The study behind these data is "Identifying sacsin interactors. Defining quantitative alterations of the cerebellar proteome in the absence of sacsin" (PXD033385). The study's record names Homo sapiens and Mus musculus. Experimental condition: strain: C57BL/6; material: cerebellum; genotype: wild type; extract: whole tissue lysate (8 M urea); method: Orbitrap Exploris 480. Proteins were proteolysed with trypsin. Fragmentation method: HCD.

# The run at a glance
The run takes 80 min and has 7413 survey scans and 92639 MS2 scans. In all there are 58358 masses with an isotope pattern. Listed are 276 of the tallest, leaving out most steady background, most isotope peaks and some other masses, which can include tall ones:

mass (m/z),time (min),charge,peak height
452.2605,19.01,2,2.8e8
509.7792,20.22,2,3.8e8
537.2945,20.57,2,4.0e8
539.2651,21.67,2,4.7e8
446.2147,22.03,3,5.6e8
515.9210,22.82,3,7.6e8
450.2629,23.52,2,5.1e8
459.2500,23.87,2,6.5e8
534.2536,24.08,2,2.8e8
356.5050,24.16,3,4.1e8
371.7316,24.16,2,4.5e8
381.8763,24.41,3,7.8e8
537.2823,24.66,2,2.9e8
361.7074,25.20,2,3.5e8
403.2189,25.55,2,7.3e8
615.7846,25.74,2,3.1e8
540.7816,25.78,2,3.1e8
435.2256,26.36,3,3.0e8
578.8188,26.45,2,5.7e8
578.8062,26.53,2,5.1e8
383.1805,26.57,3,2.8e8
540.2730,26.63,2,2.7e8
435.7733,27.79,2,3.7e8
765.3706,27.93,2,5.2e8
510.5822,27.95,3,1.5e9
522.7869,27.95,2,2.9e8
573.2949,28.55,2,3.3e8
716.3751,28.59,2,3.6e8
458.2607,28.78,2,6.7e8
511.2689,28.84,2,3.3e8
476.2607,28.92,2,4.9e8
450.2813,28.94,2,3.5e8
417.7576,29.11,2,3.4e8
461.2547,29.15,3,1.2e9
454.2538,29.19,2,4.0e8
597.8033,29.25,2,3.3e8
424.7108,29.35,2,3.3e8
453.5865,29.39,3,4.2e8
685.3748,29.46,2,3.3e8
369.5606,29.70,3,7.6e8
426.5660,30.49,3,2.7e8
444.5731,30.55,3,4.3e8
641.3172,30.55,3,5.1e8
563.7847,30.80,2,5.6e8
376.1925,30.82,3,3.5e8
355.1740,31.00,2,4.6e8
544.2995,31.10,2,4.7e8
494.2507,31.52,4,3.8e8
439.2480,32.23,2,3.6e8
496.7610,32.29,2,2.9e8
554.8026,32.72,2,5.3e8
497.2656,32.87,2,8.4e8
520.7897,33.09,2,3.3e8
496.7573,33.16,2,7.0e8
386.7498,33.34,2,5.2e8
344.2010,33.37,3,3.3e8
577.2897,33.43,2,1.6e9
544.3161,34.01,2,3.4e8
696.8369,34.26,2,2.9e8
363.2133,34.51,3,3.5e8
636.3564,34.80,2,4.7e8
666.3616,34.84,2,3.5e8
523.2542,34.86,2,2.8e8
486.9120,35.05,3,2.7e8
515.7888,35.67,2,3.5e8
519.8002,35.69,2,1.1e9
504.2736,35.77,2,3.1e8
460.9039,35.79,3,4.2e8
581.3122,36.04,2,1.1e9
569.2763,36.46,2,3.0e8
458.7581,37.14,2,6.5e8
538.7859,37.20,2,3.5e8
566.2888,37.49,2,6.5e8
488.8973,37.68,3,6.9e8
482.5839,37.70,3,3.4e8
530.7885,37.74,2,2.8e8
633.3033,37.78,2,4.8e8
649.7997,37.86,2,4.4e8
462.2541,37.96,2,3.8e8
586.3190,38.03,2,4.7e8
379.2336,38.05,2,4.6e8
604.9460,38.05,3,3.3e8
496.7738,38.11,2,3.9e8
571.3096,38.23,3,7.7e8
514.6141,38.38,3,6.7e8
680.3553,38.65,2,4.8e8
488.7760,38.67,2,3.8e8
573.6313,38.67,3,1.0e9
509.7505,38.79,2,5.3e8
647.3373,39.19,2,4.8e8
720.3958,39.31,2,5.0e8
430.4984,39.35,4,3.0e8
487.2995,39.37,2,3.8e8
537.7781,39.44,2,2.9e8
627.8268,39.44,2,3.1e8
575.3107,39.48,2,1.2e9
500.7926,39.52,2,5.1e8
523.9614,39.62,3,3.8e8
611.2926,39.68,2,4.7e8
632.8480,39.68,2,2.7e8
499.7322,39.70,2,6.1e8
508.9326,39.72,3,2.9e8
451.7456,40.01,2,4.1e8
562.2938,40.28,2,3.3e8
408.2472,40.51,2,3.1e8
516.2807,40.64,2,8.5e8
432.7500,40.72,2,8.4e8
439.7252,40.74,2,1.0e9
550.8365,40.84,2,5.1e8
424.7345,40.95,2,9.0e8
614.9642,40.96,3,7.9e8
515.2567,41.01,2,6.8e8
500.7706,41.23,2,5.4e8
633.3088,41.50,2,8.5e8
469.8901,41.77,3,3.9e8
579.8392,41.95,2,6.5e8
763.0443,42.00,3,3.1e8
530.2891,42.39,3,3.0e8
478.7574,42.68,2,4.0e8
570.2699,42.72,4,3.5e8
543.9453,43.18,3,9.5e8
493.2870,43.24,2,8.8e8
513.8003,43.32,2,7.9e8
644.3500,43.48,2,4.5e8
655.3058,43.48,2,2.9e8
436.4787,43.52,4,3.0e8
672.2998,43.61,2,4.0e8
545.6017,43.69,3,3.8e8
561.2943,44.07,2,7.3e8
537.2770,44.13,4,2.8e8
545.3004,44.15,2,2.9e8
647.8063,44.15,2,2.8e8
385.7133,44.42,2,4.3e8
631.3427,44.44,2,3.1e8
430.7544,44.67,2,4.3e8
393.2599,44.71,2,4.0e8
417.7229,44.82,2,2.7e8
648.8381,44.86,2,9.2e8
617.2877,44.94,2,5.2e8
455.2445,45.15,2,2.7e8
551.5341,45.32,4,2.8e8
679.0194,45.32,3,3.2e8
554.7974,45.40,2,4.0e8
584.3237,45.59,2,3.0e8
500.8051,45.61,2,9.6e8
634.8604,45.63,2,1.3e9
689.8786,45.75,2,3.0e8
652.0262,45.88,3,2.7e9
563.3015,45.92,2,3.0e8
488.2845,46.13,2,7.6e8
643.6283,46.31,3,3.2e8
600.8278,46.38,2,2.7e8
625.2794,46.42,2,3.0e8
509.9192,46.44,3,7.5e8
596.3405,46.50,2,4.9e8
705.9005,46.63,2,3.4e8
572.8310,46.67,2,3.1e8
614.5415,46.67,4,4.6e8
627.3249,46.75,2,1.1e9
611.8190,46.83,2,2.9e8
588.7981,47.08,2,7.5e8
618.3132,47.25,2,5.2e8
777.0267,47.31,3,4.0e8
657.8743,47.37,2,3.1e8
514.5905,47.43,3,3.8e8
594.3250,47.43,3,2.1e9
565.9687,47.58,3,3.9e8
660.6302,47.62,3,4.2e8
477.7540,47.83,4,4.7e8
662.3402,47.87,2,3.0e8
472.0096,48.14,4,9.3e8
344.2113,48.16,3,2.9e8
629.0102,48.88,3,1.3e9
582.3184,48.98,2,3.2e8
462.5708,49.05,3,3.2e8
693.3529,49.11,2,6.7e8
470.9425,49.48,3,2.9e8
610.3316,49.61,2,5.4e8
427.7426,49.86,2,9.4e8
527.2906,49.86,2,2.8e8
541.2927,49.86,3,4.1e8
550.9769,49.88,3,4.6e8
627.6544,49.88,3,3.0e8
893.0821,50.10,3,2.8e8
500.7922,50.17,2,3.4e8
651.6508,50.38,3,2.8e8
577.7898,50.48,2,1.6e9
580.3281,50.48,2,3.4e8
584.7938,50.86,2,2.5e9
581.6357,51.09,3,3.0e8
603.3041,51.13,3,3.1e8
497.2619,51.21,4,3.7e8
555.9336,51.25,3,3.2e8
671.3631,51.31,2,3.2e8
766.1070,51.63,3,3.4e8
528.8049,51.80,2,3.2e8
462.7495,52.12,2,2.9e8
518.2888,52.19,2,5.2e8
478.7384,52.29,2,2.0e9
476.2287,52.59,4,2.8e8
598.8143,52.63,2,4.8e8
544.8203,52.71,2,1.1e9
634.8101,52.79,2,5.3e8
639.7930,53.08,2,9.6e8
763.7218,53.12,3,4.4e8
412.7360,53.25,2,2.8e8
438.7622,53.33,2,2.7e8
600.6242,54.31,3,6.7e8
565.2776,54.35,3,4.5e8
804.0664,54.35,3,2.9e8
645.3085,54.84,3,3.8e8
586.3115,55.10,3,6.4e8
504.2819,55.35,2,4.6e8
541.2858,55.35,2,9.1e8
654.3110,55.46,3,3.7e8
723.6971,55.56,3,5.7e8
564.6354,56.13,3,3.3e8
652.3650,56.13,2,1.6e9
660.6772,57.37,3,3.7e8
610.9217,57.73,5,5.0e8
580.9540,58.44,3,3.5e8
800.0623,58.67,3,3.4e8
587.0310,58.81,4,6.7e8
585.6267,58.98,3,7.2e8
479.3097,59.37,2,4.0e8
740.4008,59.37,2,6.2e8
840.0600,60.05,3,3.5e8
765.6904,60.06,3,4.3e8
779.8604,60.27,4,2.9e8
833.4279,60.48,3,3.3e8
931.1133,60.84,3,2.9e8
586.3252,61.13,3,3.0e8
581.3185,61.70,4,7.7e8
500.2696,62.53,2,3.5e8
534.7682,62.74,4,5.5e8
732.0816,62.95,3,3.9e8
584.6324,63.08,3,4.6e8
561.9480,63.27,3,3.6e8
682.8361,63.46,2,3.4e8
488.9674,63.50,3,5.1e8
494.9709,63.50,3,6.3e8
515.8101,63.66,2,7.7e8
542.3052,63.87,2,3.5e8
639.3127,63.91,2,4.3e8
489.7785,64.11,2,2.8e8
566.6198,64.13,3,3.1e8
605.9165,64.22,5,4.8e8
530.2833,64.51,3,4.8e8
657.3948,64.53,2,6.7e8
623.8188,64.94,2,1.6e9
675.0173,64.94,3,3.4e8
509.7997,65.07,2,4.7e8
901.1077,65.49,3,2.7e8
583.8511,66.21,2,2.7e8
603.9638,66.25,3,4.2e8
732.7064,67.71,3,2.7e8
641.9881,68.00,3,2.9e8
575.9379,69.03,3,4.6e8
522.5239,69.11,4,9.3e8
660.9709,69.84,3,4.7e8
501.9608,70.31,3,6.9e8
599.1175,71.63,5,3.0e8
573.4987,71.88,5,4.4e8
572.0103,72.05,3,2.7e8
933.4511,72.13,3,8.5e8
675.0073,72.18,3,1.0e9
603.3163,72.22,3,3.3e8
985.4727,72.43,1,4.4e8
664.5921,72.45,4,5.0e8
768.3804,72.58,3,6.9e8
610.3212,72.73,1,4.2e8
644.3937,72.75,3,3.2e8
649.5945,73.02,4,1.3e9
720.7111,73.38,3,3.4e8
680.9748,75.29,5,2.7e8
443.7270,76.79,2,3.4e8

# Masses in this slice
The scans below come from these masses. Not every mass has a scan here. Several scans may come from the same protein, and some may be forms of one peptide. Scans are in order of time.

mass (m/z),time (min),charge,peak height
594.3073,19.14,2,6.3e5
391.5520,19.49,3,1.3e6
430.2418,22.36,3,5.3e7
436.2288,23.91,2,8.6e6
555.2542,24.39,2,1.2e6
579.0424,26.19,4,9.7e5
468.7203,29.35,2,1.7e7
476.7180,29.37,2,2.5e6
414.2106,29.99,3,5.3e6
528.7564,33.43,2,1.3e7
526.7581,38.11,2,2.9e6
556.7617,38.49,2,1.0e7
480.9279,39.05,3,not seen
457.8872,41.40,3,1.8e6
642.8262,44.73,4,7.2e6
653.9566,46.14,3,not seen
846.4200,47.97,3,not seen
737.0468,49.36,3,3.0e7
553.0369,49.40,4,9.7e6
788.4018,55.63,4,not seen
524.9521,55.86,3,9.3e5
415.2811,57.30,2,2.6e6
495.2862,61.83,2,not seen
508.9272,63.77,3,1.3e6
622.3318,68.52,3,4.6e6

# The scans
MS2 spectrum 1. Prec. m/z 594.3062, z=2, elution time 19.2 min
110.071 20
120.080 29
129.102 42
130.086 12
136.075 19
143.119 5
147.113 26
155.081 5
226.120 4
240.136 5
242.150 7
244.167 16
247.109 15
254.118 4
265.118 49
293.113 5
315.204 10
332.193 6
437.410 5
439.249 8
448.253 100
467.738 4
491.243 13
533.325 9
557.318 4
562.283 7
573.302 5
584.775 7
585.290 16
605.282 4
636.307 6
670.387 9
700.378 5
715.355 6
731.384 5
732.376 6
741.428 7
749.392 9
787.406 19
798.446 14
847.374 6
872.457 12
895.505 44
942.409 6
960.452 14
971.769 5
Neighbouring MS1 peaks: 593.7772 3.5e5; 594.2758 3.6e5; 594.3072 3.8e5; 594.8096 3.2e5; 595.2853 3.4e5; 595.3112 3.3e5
Rank 1: EYPGAHTATIK (0.99)
Fragment ions: 110.07 imm. H; 129.10 y1-H2O; 130.09 y1-NH3; 136.08 imm. Y; 147.11 y1; 155.08 internal PG; 226.12 internal PGA; 265.12 a2; 293.11 b2; 439.25 y9-H2O²⁺; 448.25 y9²⁺; 533.33 y5; 670.39 y6; 741.43 y7; 798.45 y8; 895.51 y9

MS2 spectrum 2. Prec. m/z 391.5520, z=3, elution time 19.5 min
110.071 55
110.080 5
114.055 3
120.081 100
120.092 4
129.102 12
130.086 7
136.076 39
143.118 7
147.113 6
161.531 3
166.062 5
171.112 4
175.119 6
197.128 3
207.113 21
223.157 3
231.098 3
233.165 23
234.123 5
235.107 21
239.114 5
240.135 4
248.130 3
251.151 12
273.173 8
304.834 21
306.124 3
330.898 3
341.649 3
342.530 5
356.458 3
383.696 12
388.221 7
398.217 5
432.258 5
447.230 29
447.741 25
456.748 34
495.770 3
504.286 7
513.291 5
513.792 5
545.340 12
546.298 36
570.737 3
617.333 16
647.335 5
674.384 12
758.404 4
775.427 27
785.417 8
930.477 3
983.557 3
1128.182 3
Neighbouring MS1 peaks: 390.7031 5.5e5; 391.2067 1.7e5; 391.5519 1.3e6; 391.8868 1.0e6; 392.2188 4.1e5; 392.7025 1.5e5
Rank 1: FLHTEIREK (0.99)
Fragment ions: 110.07 imm. H; 120.08 imm. F; 129.10 y1-H2O; 130.09 y1-NH3; 147.11 y1; 223.16 internal LH-CO; 231.10 internal TE; 233.17 a2; 239.11 internal HT; 251.15 internal LH; 273.17 y4²⁺; 304.83 y7³⁺; 342.53 y8³⁺; 388.22 y6²⁺; 398.22 b3; 432.26 y3; 447.74 y7-H2O²⁺; 456.75 y7²⁺; 504.29 y8-H2O²⁺; 513.29 y8²⁺; 513.79 y8²⁺+i; 545.34 y4; 674.38 y5; 758.40 y6-NH3; 775.43 y6

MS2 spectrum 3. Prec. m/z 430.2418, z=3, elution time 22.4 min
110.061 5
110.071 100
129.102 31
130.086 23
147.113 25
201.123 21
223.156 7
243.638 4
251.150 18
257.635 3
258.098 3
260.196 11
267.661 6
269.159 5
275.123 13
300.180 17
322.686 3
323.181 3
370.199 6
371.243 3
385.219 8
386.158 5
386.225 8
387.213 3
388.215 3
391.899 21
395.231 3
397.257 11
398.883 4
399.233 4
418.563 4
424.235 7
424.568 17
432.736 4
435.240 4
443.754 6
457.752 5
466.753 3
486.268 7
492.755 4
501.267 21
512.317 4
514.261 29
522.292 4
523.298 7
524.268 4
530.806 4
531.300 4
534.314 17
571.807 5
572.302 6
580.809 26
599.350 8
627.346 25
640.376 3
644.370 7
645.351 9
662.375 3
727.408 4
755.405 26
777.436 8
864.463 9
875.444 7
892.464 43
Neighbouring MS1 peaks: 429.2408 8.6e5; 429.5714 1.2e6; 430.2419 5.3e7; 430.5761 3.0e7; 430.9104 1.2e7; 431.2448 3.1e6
Rank 1: DLREIQHHLK (0.99)
Fragment ions: 110.07 imm. H; 129.10 y1-H2O; 130.09 y1-NH3; 147.11 y1; 201.12 a2; 223.16 internal HL-CO; 251.15 internal HL; 257.64 b4²⁺; 260.20 y2; 267.66 y4²⁺; 275.12 internal HH; 323.18 y5-NH3²⁺; 385.22 b3; 391.90 y9³⁺; 397.26 y3; 399.23 internal LRE; 424.24 precursor-H2O³⁺; 424.57 precursor-NH3³⁺; 486.27 a4; 512.32 internal LREI; 514.26 b4; 522.29 y8-NH3²⁺; 530.81 y8²⁺; 534.31 y4; 571.81 b9²⁺; 599.35 a5; 627.35 b5; 645.35 y5-NH3; 662.38 y5; 727.41 a6; 755.41 b6; 875.44 b7-NH3; 892.46 b7

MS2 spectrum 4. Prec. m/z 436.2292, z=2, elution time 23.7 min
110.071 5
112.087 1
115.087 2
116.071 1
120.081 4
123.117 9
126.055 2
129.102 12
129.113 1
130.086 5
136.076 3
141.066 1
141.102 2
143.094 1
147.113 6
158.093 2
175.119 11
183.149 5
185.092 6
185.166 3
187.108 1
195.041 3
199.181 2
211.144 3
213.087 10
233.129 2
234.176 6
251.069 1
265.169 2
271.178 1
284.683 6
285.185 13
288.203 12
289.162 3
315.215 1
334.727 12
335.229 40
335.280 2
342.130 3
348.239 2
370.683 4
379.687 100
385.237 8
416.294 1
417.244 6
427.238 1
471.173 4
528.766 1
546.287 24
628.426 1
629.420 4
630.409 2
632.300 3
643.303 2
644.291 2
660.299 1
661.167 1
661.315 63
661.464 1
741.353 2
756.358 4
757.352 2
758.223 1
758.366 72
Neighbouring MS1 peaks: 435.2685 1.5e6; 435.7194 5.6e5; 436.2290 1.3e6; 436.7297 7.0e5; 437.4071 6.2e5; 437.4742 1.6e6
Rank 1: IPDEELR (0.99)
Fragment ions: 112.09 imm. R-NH3; 129.11 imm. R; 158.09 y1-NH3; 175.12 y1; 183.15 a2; 185.09 internal PD-CO; 211.14 b2; 213.09 internal PD; 271.18 y2-NH3; 288.20 y2; 342.13 internal PDE; 370.68 y6-H2O²⁺; 379.69 y6²⁺; 417.24 y3; 471.17 internal PDEE; 546.29 y4; 643.30 y5-H2O; 644.29 y5-NH3; 661.32 y5; 758.37 y6

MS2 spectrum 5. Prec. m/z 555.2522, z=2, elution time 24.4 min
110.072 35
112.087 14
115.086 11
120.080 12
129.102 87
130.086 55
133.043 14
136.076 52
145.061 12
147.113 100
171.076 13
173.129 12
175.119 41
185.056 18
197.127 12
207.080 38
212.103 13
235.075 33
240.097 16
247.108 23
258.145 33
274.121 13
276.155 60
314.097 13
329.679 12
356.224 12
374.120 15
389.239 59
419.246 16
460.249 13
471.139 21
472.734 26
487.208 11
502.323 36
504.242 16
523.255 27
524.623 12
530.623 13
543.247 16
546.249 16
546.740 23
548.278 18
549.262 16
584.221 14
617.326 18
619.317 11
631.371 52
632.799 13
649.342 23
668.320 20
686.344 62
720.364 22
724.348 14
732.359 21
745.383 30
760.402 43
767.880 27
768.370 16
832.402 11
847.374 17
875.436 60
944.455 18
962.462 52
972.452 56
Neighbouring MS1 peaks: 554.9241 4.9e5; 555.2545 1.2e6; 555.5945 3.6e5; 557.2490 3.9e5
Rank 1: M(ox)SDEEILEK (0.99)
Fragment ions: 129.10 y1-H2O; 130.09 y1-NH3; 147.11 y1; 171.08 b2-CH4SO; 207.08 a2; 235.08 b2; 258.15 y2-H2O; 276.16 y2; 374.12 internal DEE; 389.24 y3; 472.73 y8-H2O²⁺; 502.32 y4; 523.26 precursor-CH4SO²⁺; 546.25 precursor-H2O²⁺; 546.74 precursor-NH3²⁺; 631.37 y5; 760.40 y6; 875.44 y7; 944.46 y8-H2O; 962.46 y8

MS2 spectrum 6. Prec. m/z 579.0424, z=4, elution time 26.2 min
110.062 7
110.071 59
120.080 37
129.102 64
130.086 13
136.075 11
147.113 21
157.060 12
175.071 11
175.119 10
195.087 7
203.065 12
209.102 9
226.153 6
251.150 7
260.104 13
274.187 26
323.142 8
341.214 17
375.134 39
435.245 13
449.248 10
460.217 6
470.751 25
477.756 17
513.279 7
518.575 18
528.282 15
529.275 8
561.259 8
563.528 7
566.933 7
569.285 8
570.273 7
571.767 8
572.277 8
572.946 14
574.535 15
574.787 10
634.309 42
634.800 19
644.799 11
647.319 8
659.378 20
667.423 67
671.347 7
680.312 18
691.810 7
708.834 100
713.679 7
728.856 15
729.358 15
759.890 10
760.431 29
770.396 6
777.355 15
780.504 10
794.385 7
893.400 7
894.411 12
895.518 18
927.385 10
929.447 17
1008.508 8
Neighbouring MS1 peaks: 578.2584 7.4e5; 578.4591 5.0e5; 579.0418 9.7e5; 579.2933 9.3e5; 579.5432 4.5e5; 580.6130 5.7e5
Rank 1: IRIFETHGAEPC(cam)RASQGEVR (0.90)
Fragment ions: 110.07 imm. H; 120.08 imm. F; 175.12 y1; 195.09 internal HG; 274.19 y2; 449.25 b7²⁺; 477.76 b8²⁺; 513.28 b9²⁺; 518.58 y14³⁺; 569.29 b10-NH3²⁺; 571.77 y10-NH3²⁺; 574.54 precursor-H2O⁴⁺; 574.79 precursor-NH3⁴⁺; 644.80 y11²⁺; 659.38 b5; 680.31 y12²⁺; 708.83 y13²⁺; 713.68 b19³⁺; 729.36 y7-NH3; 760.43 b6; 777.36 y14²⁺; 1008.51 b9-NH3

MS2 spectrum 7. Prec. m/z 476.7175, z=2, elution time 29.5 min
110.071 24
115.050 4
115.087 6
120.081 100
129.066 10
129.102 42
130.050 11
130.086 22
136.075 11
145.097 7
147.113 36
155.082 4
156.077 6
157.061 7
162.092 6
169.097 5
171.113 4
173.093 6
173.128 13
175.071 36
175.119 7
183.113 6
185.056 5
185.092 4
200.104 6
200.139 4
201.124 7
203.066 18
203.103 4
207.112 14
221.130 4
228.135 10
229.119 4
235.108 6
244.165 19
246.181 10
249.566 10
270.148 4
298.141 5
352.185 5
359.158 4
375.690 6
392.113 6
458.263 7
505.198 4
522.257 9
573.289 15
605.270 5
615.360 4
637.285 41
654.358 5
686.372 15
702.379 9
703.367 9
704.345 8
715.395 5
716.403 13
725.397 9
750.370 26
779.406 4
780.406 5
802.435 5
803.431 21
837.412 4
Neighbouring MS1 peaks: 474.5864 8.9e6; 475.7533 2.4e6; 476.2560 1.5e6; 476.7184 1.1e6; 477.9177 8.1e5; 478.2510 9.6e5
Rank 1: DSLDM(ox)EVK (0.99)
Fragment ions: 129.10 y1-H2O; 130.09 y1-NH3; 147.11 y1; 175.07 a2; 185.06 b2-H2O; 203.07 b2; 246.18 y2; 298.14 b3-H2O; 375.69 y6²⁺; 392.11 internal DM(ox)E; 458.26 y4-CH4SO; 505.20 internal LDM(ox)E; 522.26 y4; 573.29 y5-CH4SO; 637.29 y5; 686.37 y6-CH4SO; 750.37 y6

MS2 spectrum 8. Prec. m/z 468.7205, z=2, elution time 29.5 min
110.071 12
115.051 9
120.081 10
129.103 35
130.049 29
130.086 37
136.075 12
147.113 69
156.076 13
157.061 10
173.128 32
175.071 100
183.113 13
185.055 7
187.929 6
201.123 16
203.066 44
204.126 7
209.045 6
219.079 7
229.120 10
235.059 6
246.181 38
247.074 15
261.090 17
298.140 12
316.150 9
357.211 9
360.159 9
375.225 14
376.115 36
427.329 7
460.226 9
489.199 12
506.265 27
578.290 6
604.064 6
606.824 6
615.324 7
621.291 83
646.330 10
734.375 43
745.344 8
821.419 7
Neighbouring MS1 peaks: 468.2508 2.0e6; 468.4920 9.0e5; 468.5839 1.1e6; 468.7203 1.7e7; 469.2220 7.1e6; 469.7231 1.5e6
Compared with scan 7, the neutral mass is about 15.99 Da lighter. The peaks in common include scan 7's b2, y1 and y2. Shifted by that mass: that scan's y4 to 506.27, y5 to 621.29, y6 to 734.38.
Rank 1: DSLDMEVK (0.99)
Fragment ions: 129.10 y1-H2O; 130.09 y1-NH3; 147.11 y1; 173.13 internal SL-CO; 175.07 a2; 183.11 internal SL-H2O; 185.06 b2-H2O; 201.12 internal SL; 203.07 b2; 219.08 internal DM-CO; 229.12 internal LD; 246.18 y2; 247.07 internal DM; 261.09 internal ME; 298.14 b3-H2O; 316.15 b3; 357.21 y3-H2O; 360.16 internal LDM; 375.23 y3; 376.12 internal DME; 489.20 internal LDME; 506.27 y4; 621.29 y5; 734.38 y6

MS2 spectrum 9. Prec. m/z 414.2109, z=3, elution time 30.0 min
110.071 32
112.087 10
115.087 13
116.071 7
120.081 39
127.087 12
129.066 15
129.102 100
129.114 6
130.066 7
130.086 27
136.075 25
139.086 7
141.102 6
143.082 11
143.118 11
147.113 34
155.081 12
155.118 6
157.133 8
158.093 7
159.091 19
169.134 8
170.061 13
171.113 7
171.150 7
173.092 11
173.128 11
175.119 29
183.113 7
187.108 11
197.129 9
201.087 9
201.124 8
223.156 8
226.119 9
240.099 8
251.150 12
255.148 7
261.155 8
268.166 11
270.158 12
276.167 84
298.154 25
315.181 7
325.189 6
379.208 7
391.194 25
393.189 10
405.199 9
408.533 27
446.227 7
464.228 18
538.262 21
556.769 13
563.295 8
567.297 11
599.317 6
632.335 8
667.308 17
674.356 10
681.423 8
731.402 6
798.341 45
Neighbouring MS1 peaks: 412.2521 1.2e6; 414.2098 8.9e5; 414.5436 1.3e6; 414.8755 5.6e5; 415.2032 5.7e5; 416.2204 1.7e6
Rank 1: KWKMEFDTR (0.99)
Fragment ions: 112.09 imm. R-NH3; 120.08 imm. F; 129.11 imm. R; 158.09 b2²⁺; 159.09 imm. W; 175.12 y1; 276.17 y2; 298.15 b2-NH3; 315.18 b2; 391.19 y3; 408.53 precursor-NH3³⁺; 538.26 y4; 556.77 y8²⁺; 667.31 y5; 798.34 y6

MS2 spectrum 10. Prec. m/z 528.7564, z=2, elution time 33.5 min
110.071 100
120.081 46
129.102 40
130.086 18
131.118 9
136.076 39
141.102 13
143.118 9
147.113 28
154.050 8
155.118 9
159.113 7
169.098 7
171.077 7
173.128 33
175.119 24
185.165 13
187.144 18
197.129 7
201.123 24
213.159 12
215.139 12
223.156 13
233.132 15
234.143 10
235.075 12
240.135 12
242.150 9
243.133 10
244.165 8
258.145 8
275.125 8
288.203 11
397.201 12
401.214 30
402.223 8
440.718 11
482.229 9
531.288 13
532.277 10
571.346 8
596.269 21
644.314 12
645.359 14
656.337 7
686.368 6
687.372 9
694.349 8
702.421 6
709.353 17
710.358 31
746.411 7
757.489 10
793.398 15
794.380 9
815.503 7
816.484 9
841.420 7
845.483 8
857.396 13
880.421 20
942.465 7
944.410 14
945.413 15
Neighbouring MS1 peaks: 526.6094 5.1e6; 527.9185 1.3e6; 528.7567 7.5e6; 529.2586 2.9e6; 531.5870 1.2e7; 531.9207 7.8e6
Rank 1: LSM(ox)INTM(ox)SK (0.99)
Fragment ions: 129.10 y1-H2O; 130.09 y1-NH3; 147.11 y1; 173.13 a2; 201.12 b2; 234.14 y2; 482.23 y4; 596.27 y5; 645.36 y6-CH4SO; 709.35 y6

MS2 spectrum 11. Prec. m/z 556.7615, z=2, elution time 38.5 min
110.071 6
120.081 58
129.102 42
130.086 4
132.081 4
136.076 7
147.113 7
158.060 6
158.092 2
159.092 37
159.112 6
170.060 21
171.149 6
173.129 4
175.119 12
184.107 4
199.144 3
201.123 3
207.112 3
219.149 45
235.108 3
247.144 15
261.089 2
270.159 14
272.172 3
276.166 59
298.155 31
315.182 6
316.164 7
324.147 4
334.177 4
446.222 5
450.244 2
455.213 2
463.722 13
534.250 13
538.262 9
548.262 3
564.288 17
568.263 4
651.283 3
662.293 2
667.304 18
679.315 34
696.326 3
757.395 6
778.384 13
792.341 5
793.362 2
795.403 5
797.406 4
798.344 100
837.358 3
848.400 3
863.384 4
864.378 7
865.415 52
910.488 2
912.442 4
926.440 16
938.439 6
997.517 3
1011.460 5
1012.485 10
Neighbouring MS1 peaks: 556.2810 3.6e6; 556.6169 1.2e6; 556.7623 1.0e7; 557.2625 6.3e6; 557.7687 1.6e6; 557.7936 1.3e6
Against scan 9, this peptide measures about 128.10 Da lighter. Shared peaks include scan 9's y1, y2, y4, y5 and y6.
Rank 1: WKMEFDTR (0.99)
Fragment ions: 120.08 imm. F; 158.09 y1-NH3; 159.09 imm. W; 175.12 y1; 261.09 internal ME; 276.17 y2; 298.16 b2-NH3; 315.18 b2; 446.22 b3; 455.21 y7-NH3²⁺; 463.72 y7²⁺; 538.26 y4; 667.30 y5; 798.34 y6; 837.36 b6; 926.44 y7

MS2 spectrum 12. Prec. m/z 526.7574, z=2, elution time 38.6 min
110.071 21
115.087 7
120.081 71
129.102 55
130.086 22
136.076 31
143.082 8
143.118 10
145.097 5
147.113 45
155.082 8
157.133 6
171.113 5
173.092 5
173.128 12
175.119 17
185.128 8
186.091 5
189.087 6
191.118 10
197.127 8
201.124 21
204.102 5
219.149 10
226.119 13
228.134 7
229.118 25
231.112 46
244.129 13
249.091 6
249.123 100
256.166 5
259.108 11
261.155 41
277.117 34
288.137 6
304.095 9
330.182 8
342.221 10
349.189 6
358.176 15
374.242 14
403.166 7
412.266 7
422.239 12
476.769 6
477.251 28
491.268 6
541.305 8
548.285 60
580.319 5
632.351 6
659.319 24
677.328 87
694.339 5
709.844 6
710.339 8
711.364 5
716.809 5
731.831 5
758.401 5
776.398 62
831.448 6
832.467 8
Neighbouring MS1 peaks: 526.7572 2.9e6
Rank 1: EFVEACLNK (0.99)
Fragment ions: 120.08 imm. F; 129.10 y1-H2O; 130.09 y1-NH3; 147.11 y1; 201.12 internal VE-CO; 228.13 internal LN; 229.12 internal VE; 244.13 y2-NH3; 249.12 a2; 259.11 b2-H2O; 261.16 y2; 277.12 b2; 288.14 internal ACL; 304.10 internal EAC; 358.18 b3-H2O; 374.24 y3; 403.17 internal VEAC; 477.25 y4; 548.29 y5; 659.32 y6-H2O; 677.33 y6; 776.40 y7

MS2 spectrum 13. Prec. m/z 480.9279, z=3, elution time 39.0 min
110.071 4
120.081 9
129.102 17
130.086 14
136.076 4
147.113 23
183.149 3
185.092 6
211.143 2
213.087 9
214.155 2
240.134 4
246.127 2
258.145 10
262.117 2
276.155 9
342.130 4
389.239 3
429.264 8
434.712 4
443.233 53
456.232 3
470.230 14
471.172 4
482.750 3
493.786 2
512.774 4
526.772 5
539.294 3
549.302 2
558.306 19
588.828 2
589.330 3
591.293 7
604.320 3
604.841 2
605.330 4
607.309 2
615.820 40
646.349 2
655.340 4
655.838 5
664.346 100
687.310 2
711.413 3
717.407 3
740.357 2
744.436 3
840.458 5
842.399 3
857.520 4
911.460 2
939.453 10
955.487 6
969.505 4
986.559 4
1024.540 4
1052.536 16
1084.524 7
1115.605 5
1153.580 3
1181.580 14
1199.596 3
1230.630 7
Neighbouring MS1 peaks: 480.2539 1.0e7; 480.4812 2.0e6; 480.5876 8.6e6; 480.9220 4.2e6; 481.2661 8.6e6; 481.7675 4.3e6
Compared with scan 4, this peptide measures about 569.32 Da heavier. Shared peaks include scan 4's b2. Moved by the same mass: that scan's y1 to 744.44 (y6 here), y2 to 857.52 (y7 here), y3 to 986.56 (y8 here), y4 to 1115.61 (y9 here), y5 to 1230.63 (y10 here).
Rank 1: IPDEELRQALEK (0.99)
Fragment ions: 129.10 y1-H2O; 130.09 y1-NH3; 147.11 y1; 183.15 a2; 185.09 internal PD-CO; 211.14 b2; 213.09 internal PD; 258.15 y2-H2O; 276.16 y2; 342.13 internal PDE; 389.24 y3; 429.26 y7²⁺; 443.23 y11³⁺; 471.17 internal PDEE; 493.79 y8²⁺; 526.77 b9²⁺; 549.30 y9-H2O²⁺; 558.31 y9²⁺; 607.31 y10-NH3²⁺; 615.82 y10²⁺; 655.34 y11-H2O²⁺; 655.84 y11-NH3²⁺; 664.35 y11²⁺; 740.36 internal PDEELR; 744.44 y6; 857.52 y7; 986.56 y8; 1024.54 a9; 1052.54 b9; 1115.61 y9; 1230.63 y10

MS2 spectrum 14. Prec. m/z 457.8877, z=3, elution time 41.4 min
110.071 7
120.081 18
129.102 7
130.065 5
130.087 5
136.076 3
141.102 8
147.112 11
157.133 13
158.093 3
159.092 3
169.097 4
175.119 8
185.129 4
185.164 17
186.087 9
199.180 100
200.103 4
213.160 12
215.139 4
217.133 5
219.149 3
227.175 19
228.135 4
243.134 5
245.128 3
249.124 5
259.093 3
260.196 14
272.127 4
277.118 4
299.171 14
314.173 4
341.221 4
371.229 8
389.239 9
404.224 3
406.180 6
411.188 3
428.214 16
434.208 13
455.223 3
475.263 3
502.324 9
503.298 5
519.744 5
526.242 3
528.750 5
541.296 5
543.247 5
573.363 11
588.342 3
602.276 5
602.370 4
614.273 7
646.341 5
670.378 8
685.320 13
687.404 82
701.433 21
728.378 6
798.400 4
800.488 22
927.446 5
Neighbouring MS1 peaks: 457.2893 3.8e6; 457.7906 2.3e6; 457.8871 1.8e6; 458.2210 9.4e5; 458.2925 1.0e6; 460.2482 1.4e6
Rank 1: APFEEIAAHCGAR (0.99)
Fragment ions: 110.07 imm. H; 120.08 imm. F; 141.10 a2; 158.09 y1-NH3; 169.10 b2; 175.12 y1; 272.13 y5²⁺; 406.18 y4; 434.21 y12³⁺; 455.22 y9-H2O²⁺; 519.74 y10-H2O²⁺; 526.24 b10-H2O²⁺; 528.75 y10²⁺; 543.25 y5; 602.28 y11²⁺; 614.27 y6; 685.32 y7; 798.40 y8; 927.45 y9

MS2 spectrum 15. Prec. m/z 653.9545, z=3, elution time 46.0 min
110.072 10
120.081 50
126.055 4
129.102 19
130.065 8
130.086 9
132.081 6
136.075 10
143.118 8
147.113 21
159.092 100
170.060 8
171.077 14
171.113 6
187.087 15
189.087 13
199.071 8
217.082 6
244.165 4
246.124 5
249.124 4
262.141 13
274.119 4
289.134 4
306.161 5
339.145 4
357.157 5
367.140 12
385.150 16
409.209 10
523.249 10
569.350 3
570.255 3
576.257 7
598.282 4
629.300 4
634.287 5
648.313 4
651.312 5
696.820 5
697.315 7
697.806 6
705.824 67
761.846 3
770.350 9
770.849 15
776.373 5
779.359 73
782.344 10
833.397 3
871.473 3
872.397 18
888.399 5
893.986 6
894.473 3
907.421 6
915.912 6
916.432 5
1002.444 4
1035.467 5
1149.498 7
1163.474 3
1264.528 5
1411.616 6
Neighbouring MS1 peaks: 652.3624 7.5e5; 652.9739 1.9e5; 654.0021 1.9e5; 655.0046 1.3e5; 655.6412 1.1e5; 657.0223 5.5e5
Rank 1: ESWFTNREQMQNFDK (0.90)
Fragment ions: 120.08 imm. F; 129.10 y1-H2O; 130.09 y1-NH3; 147.11 y1; 159.09 imm. W; 189.09 a2; 199.07 b2-H2O; 217.08 b2; 246.12 internal SW-CO; 249.12 internal FT; 262.14 y2; 274.12 internal SW; 385.15 b3-H2O; 409.21 y3; 523.25 y4; 598.28 y9²⁺; 634.29 y5-NH3; 651.31 y5; 696.82 y11-H2O²⁺; 697.32 y11-NH3²⁺; 705.82 y11²⁺; 770.35 y12-H2O²⁺; 770.85 y12-NH3²⁺; 779.36 y12²⁺; 782.34 y6; 872.40 y13²⁺; 915.91 y14²⁺

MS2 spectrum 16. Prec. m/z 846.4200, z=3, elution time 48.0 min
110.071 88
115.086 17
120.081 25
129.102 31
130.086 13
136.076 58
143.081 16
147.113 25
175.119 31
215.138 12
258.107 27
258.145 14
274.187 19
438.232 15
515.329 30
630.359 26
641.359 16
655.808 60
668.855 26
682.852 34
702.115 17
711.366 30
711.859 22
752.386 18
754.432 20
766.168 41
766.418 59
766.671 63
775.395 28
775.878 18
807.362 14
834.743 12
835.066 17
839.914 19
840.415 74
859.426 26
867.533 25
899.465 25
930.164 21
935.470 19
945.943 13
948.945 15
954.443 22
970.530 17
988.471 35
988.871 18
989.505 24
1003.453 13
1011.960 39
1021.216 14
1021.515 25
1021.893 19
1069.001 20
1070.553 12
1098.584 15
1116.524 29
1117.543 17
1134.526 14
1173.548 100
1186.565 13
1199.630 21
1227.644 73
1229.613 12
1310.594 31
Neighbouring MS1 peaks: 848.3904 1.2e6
Rank 1: LREIELLCQEHGQENDDLVQR (0.99)
Fragment ions: 110.07 imm. H; 175.12 y1; 258.11 internal QE; 515.33 y4; 630.36 y5; 641.36 b5; 655.81 y11²⁺; 682.85 b11²⁺; 711.37 b12²⁺; 754.43 b6; 775.40 b13²⁺; 839.91 b14²⁺; 840.42 precursor-H2O³⁺; 859.43 y7; 867.53 b7; 945.94 b16-NH3²⁺; 948.95 y16²⁺; 954.44 b16²⁺; 970.53 b8; 988.47 y8; 1003.45 b17-NH3²⁺; 1011.96 b17²⁺; 1098.58 b9; 1116.52 y9; 1134.53 y19²⁺; 1173.55 y10; 1227.64 b10; 1310.59 y11

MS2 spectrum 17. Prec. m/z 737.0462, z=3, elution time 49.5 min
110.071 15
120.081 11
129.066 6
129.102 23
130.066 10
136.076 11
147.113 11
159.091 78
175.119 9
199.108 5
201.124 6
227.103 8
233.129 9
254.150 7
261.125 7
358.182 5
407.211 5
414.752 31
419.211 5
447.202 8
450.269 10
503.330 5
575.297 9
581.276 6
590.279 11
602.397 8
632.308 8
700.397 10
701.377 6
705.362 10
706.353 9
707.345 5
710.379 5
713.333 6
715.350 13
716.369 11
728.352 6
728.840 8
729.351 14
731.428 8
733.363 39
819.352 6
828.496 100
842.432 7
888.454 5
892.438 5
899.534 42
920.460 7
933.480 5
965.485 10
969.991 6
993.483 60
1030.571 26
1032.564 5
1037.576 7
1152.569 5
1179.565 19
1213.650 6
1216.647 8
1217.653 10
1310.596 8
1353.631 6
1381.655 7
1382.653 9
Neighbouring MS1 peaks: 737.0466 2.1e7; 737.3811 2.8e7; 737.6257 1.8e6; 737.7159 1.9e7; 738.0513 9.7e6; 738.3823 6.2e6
Rank 1: RSTMVGTPYWMAPEVVTRK (0.99)
Fragment ions: 129.10 y1-H2O; 136.08 imm. Y; 147.11 y1; 159.09 imm. W; 199.11 internal TP; 201.12 internal VT; 227.10 internal PE; 233.13 internal PY-CO; 261.13 internal PY; 358.18 b7-H2O²⁺; 414.75 y7²⁺; 447.20 internal PYW; 450.27 y8²⁺; 503.33 y4; 575.30 b5; 581.28 b10-H2O²⁺; 590.28 b10²⁺; 602.40 y5; 632.31 b6; 715.35 b7-H2O; 733.36 b7; 828.50 y7; 899.53 y8; 965.49 a9; 993.48 b9; 1030.57 y9; 1179.57 b10; 1216.65 y10; 1217.65 y10+i; 1310.60 b11; 1381.66 b12; 1382.65 b12+i

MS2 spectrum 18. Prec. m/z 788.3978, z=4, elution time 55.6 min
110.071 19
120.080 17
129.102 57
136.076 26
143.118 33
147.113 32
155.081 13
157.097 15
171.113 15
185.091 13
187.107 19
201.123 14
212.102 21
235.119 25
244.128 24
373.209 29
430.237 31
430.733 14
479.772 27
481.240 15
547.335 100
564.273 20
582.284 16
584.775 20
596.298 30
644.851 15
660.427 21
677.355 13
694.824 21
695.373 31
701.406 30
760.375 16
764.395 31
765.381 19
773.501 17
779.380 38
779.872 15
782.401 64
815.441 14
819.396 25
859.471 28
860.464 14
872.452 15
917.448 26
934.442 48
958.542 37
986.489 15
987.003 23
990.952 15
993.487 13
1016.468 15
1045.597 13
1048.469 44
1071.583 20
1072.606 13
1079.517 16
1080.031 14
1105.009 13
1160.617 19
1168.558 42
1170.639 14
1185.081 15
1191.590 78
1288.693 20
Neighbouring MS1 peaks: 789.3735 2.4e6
Rank 1: PGPTQTLSPNGENNNDIIQDNGTIIPFRK (0.99)
Fragment ions: 120.08 imm. F; 129.10 y1-H2O; 147.11 y1; 155.08 b2; 430.24 y11³⁺; 481.24 b5; 547.34 y4; 564.27 b6-H2O; 582.28 b6; 644.85 y11²⁺; 660.43 y5; 677.36 b7-H2O; 695.37 b7; 701.41 y12²⁺; 764.40 b8-H2O; 765.38 b8-NH3; 773.50 y6; 782.40 b8; 815.44 y14²⁺; 819.40 y22³⁺; 993.49 b10; 1045.60 y9; 1185.08 y21²⁺; 1288.69 y11

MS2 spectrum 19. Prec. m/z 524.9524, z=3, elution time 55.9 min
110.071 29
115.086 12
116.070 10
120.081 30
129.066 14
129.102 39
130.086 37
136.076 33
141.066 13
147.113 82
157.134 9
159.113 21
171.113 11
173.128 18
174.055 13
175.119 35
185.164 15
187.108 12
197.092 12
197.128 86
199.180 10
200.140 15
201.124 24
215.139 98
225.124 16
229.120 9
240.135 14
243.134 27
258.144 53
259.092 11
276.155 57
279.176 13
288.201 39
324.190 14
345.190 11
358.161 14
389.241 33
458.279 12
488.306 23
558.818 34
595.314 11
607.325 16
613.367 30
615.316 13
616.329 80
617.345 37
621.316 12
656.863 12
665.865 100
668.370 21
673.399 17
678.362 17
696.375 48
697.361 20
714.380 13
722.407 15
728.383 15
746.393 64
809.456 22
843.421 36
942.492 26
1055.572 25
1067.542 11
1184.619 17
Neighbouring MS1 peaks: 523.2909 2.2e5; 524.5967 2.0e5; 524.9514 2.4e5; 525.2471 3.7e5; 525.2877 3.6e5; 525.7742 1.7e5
Rank 1: ELVDRTIEEVIEK (0.99)
Fragment ions: 129.10 y1-H2O; 130.09 y1-NH3; 147.11 y1; 201.12 internal EV-CO; 215.14 a2; 225.12 b2-H2O; 229.12 internal EV; 243.13 b2; 258.14 y2-H2O; 259.09 internal EE; 276.16 y2; 324.19 b3-H2O; 358.16 internal EEV; 389.24 y3; 488.31 y4; 558.82 y9²⁺; 595.31 b5-H2O; 607.33 y10-H2O²⁺; 616.33 y10²⁺; 617.35 y5; 656.86 y11-H2O²⁺; 665.87 y11²⁺; 696.38 b6-H2O; 714.38 b6; 722.41 y12²⁺; 728.38 y6-H2O; 746.39 y6; 809.46 b7-H2O; 1067.54 b9-H2O; 1184.62 b10

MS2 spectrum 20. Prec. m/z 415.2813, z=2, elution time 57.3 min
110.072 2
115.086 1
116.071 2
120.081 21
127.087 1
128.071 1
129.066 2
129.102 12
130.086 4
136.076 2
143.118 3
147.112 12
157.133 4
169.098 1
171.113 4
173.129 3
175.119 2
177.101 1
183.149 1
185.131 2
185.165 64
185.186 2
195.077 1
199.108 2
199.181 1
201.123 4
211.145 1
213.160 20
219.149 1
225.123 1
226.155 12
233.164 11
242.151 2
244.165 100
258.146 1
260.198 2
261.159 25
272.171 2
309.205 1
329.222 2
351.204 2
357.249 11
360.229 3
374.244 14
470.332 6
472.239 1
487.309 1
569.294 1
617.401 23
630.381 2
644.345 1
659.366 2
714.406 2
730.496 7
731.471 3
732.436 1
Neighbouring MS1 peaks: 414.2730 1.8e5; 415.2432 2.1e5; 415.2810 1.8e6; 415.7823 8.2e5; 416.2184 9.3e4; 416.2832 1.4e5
Rank 1: VLFLIPK (0.99)
Fragment ions: 120.08 imm. F; 129.10 y1-H2O; 130.09 y1-NH3; 147.11 y1; 183.15 internal IP-CO; 185.17 a2; 211.15 internal IP; 213.16 b2; 226.16 y2-H2O; 233.16 internal LF-CO; 244.17 y2; 261.16 internal LF; 309.21 y5²⁺; 357.25 y3; 360.23 b3; 374.24 internal LFL; 470.33 y4; 617.40 y5

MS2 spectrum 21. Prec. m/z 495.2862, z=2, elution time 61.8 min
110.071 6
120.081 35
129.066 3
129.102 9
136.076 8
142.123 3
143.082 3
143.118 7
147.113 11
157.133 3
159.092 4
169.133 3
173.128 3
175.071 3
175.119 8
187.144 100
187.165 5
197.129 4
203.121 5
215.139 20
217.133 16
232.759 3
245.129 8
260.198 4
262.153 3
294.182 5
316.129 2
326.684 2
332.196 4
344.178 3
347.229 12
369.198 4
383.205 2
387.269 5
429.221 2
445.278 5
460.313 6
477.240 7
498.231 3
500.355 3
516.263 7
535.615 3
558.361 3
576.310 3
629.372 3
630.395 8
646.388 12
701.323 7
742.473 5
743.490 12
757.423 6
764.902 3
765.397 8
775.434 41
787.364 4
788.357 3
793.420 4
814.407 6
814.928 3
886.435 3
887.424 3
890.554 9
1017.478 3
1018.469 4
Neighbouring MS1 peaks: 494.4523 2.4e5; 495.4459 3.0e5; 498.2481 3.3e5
Rank 1: TLEWLSLK (0.99)
Fragment ions: 129.10 y1-H2O; 147.11 y1; 159.09 imm. W; 187.14 a2; 197.13 b2-H2O; 215.14 b2; 260.20 y2; 316.13 internal EW; 344.18 b3; 347.23 y3; 460.31 y4; 629.37 y5-NH3; 646.39 y5; 757.42 y6-H2O; 775.43 y6

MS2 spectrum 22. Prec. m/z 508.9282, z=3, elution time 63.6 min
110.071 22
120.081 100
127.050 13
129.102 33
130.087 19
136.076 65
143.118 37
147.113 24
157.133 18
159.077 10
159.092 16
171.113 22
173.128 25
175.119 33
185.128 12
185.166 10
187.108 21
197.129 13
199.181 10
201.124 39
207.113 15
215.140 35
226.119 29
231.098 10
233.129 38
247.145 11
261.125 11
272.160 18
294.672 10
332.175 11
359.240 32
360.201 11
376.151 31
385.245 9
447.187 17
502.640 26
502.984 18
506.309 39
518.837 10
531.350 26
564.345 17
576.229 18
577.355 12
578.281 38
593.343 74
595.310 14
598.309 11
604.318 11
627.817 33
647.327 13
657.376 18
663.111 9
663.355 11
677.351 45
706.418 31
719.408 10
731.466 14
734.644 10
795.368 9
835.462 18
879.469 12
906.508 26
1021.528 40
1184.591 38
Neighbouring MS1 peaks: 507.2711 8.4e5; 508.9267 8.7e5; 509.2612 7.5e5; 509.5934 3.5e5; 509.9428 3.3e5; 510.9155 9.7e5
Rank 1: GSVPYDAELSFALR (0.99)
Fragment ions: 120.08 imm. F; 127.05 b2-H2O; 136.08 imm. Y; 175.12 y1; 226.12 b3-H2O; 359.24 y3; 376.15 internal PYD; 447.19 internal PYDA; 506.31 y4; 576.23 internal PYDAE; 593.34 y5; 706.42 y6; 835.46 y7; 906.51 y8; 1021.53 y9; 1184.59 y10

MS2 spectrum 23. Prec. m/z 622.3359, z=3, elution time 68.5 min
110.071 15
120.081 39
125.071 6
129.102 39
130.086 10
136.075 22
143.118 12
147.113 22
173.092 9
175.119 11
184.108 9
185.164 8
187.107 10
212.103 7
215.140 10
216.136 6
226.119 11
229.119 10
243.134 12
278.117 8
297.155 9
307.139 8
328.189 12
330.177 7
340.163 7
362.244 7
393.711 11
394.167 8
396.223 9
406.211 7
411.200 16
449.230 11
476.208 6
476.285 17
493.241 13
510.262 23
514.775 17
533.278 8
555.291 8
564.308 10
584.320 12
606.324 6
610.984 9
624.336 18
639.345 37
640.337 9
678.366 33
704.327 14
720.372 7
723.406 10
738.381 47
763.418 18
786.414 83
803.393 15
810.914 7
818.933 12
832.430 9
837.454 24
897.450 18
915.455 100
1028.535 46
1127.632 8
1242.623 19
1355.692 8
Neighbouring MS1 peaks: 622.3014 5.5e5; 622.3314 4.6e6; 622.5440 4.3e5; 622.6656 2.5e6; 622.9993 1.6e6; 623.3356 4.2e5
Rank 1: NPQAVLDVLEFYNSKK (0.90)
Fragment ions: 120.08 imm. F; 129.10 y1-H2O; 130.09 y1-NH3; 136.08 imm. Y; 147.11 y1; 184.11 a2; 212.10 b2; 215.14 internal LE-CO; 216.14 internal SK; 226.12 internal PQ; 229.12 internal LD; 243.13 internal LE; 278.12 internal YN; 297.16 internal PQA; 328.19 internal VLD; 330.18 internal NSK; 340.16 b3; 362.24 y3; 393.71 y6²⁺; 394.17 b4-NH3; 396.22 internal PQAV; 411.20 b4; 449.23 y7-H2O²⁺; 476.29 y4; 493.24 b5-NH3; 510.26 b5; 514.78 y8²⁺; 564.31 y9²⁺; 584.32 y15³⁺; 606.32 b6-NH3; 624.34 internal PQAVLD; 639.35 y5; 678.37 y11²⁺; 720.37 b7-H2O; 738.38 b7; 763.42 y13²⁺; 786.41 y6; 818.93 y14-NH3²⁺; 837.45 b8; 897.45 y7-H2O; 915.46 y7; 1028.54 y8; 1242.62 y10

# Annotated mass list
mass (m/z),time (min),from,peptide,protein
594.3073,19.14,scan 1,EYPGAHTATIK,Gria2
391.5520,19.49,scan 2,FLHTEIREK,Pitrm1
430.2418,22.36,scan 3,DLREIQHHLK,Sh3gl2
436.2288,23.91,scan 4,IPDEELR,Sh3gl2 (or a close relative)
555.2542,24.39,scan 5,M(ox)SDEEILEK,Pak1
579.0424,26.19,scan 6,IRIFETHGAEPC(cam)RASQGEVR,Epb41l1
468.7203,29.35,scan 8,DSLDMEVK,Sh3gl2
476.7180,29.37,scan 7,DSLDM(ox)EVK,Sh3gl2
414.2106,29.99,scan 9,KWKMEFDTR,Ndufs4
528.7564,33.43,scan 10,LSM(ox)INTM(ox)SK,Sh3gl2
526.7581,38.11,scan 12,EFVEACLNK,Stk25 (or a close relative)
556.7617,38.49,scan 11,WKMEFDTR,Ndufs4
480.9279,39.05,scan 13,IPDEELRQALEK,Sh3gl2 (or a close relative)
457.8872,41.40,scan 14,APFEEIAAHCGAR,Efr3b
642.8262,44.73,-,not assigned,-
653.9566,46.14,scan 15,ESWFTNREQMQNFDK,Dennd5a
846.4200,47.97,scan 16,LREIELLCQEHGQENDDLVQR,Mapre2
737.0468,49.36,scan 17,RSTMVGTPYWMAPEVVTRK,Pak1 (or a close relative)
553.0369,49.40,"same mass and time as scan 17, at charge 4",RSTMVGTPYWMAPEVVTRK,Pak1 (or a close relative)
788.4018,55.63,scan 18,PGPTQTLSPNGENNNDIIQDNGTIIPFRK,Mapre2
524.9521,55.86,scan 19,ELVDRTIEEVIEK,Pitrm1
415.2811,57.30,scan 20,VLFLIPK,Stk25 (or a close relative)
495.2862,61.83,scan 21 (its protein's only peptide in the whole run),TLEWLSLK,Ptdss2 (rests on one peptide)
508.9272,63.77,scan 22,GSVPYDAELSFALR,Snta1
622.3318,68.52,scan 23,NPQAVLDVLEFYNSKK,Pak1

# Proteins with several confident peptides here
- Scans 2 and 19: 2 peptides of Presequence protease, mitochondrial (Pitrm1, Q8K411). These scans cover residues 406-418 and 893-901 of its 1036 residues.
- Scans 3, 4, 7, 8, 10 and 13: 5 peptides of Endophilin-A1 (Sh3gl2, Q62420). These scans cover residues 68-76, 129-136, 150-159 and 178-189 of its 352 residues. 2 of the peptides could also come from a close relative.
- Scans 5, 17 and 23: 3 peptides of Serine/threonine-protein kinase PAK 1 (Pak1, O88643). These scans cover residues 120-135, 248-256 and 421-439 of its 545 residues. 1 of the peptides could also come from a close relative.
- Scans 9 and 11: 2 peptides of NADH dehydrogenase [ubiquinone] iron-sulfur protein 4, mitochondrial (Ndufs4, Q9CXZ1). These scans cover residues 96-104 of its 175 residues.
- Scans 12 and 20: 2 peptides of Serine/threonine-protein kinase 25 (Stk25, Q9Z2W1). These scans cover residues 223-229 and 245-253 of its 426 residues. Each could also come from a close relative.
- Scans 16 and 18: 2 peptides of Microtubule-associated protein RP/EB family member 2 (Mapre2, Q8R001). These scans cover residues 2-30 and 271-291 of its 326 residues.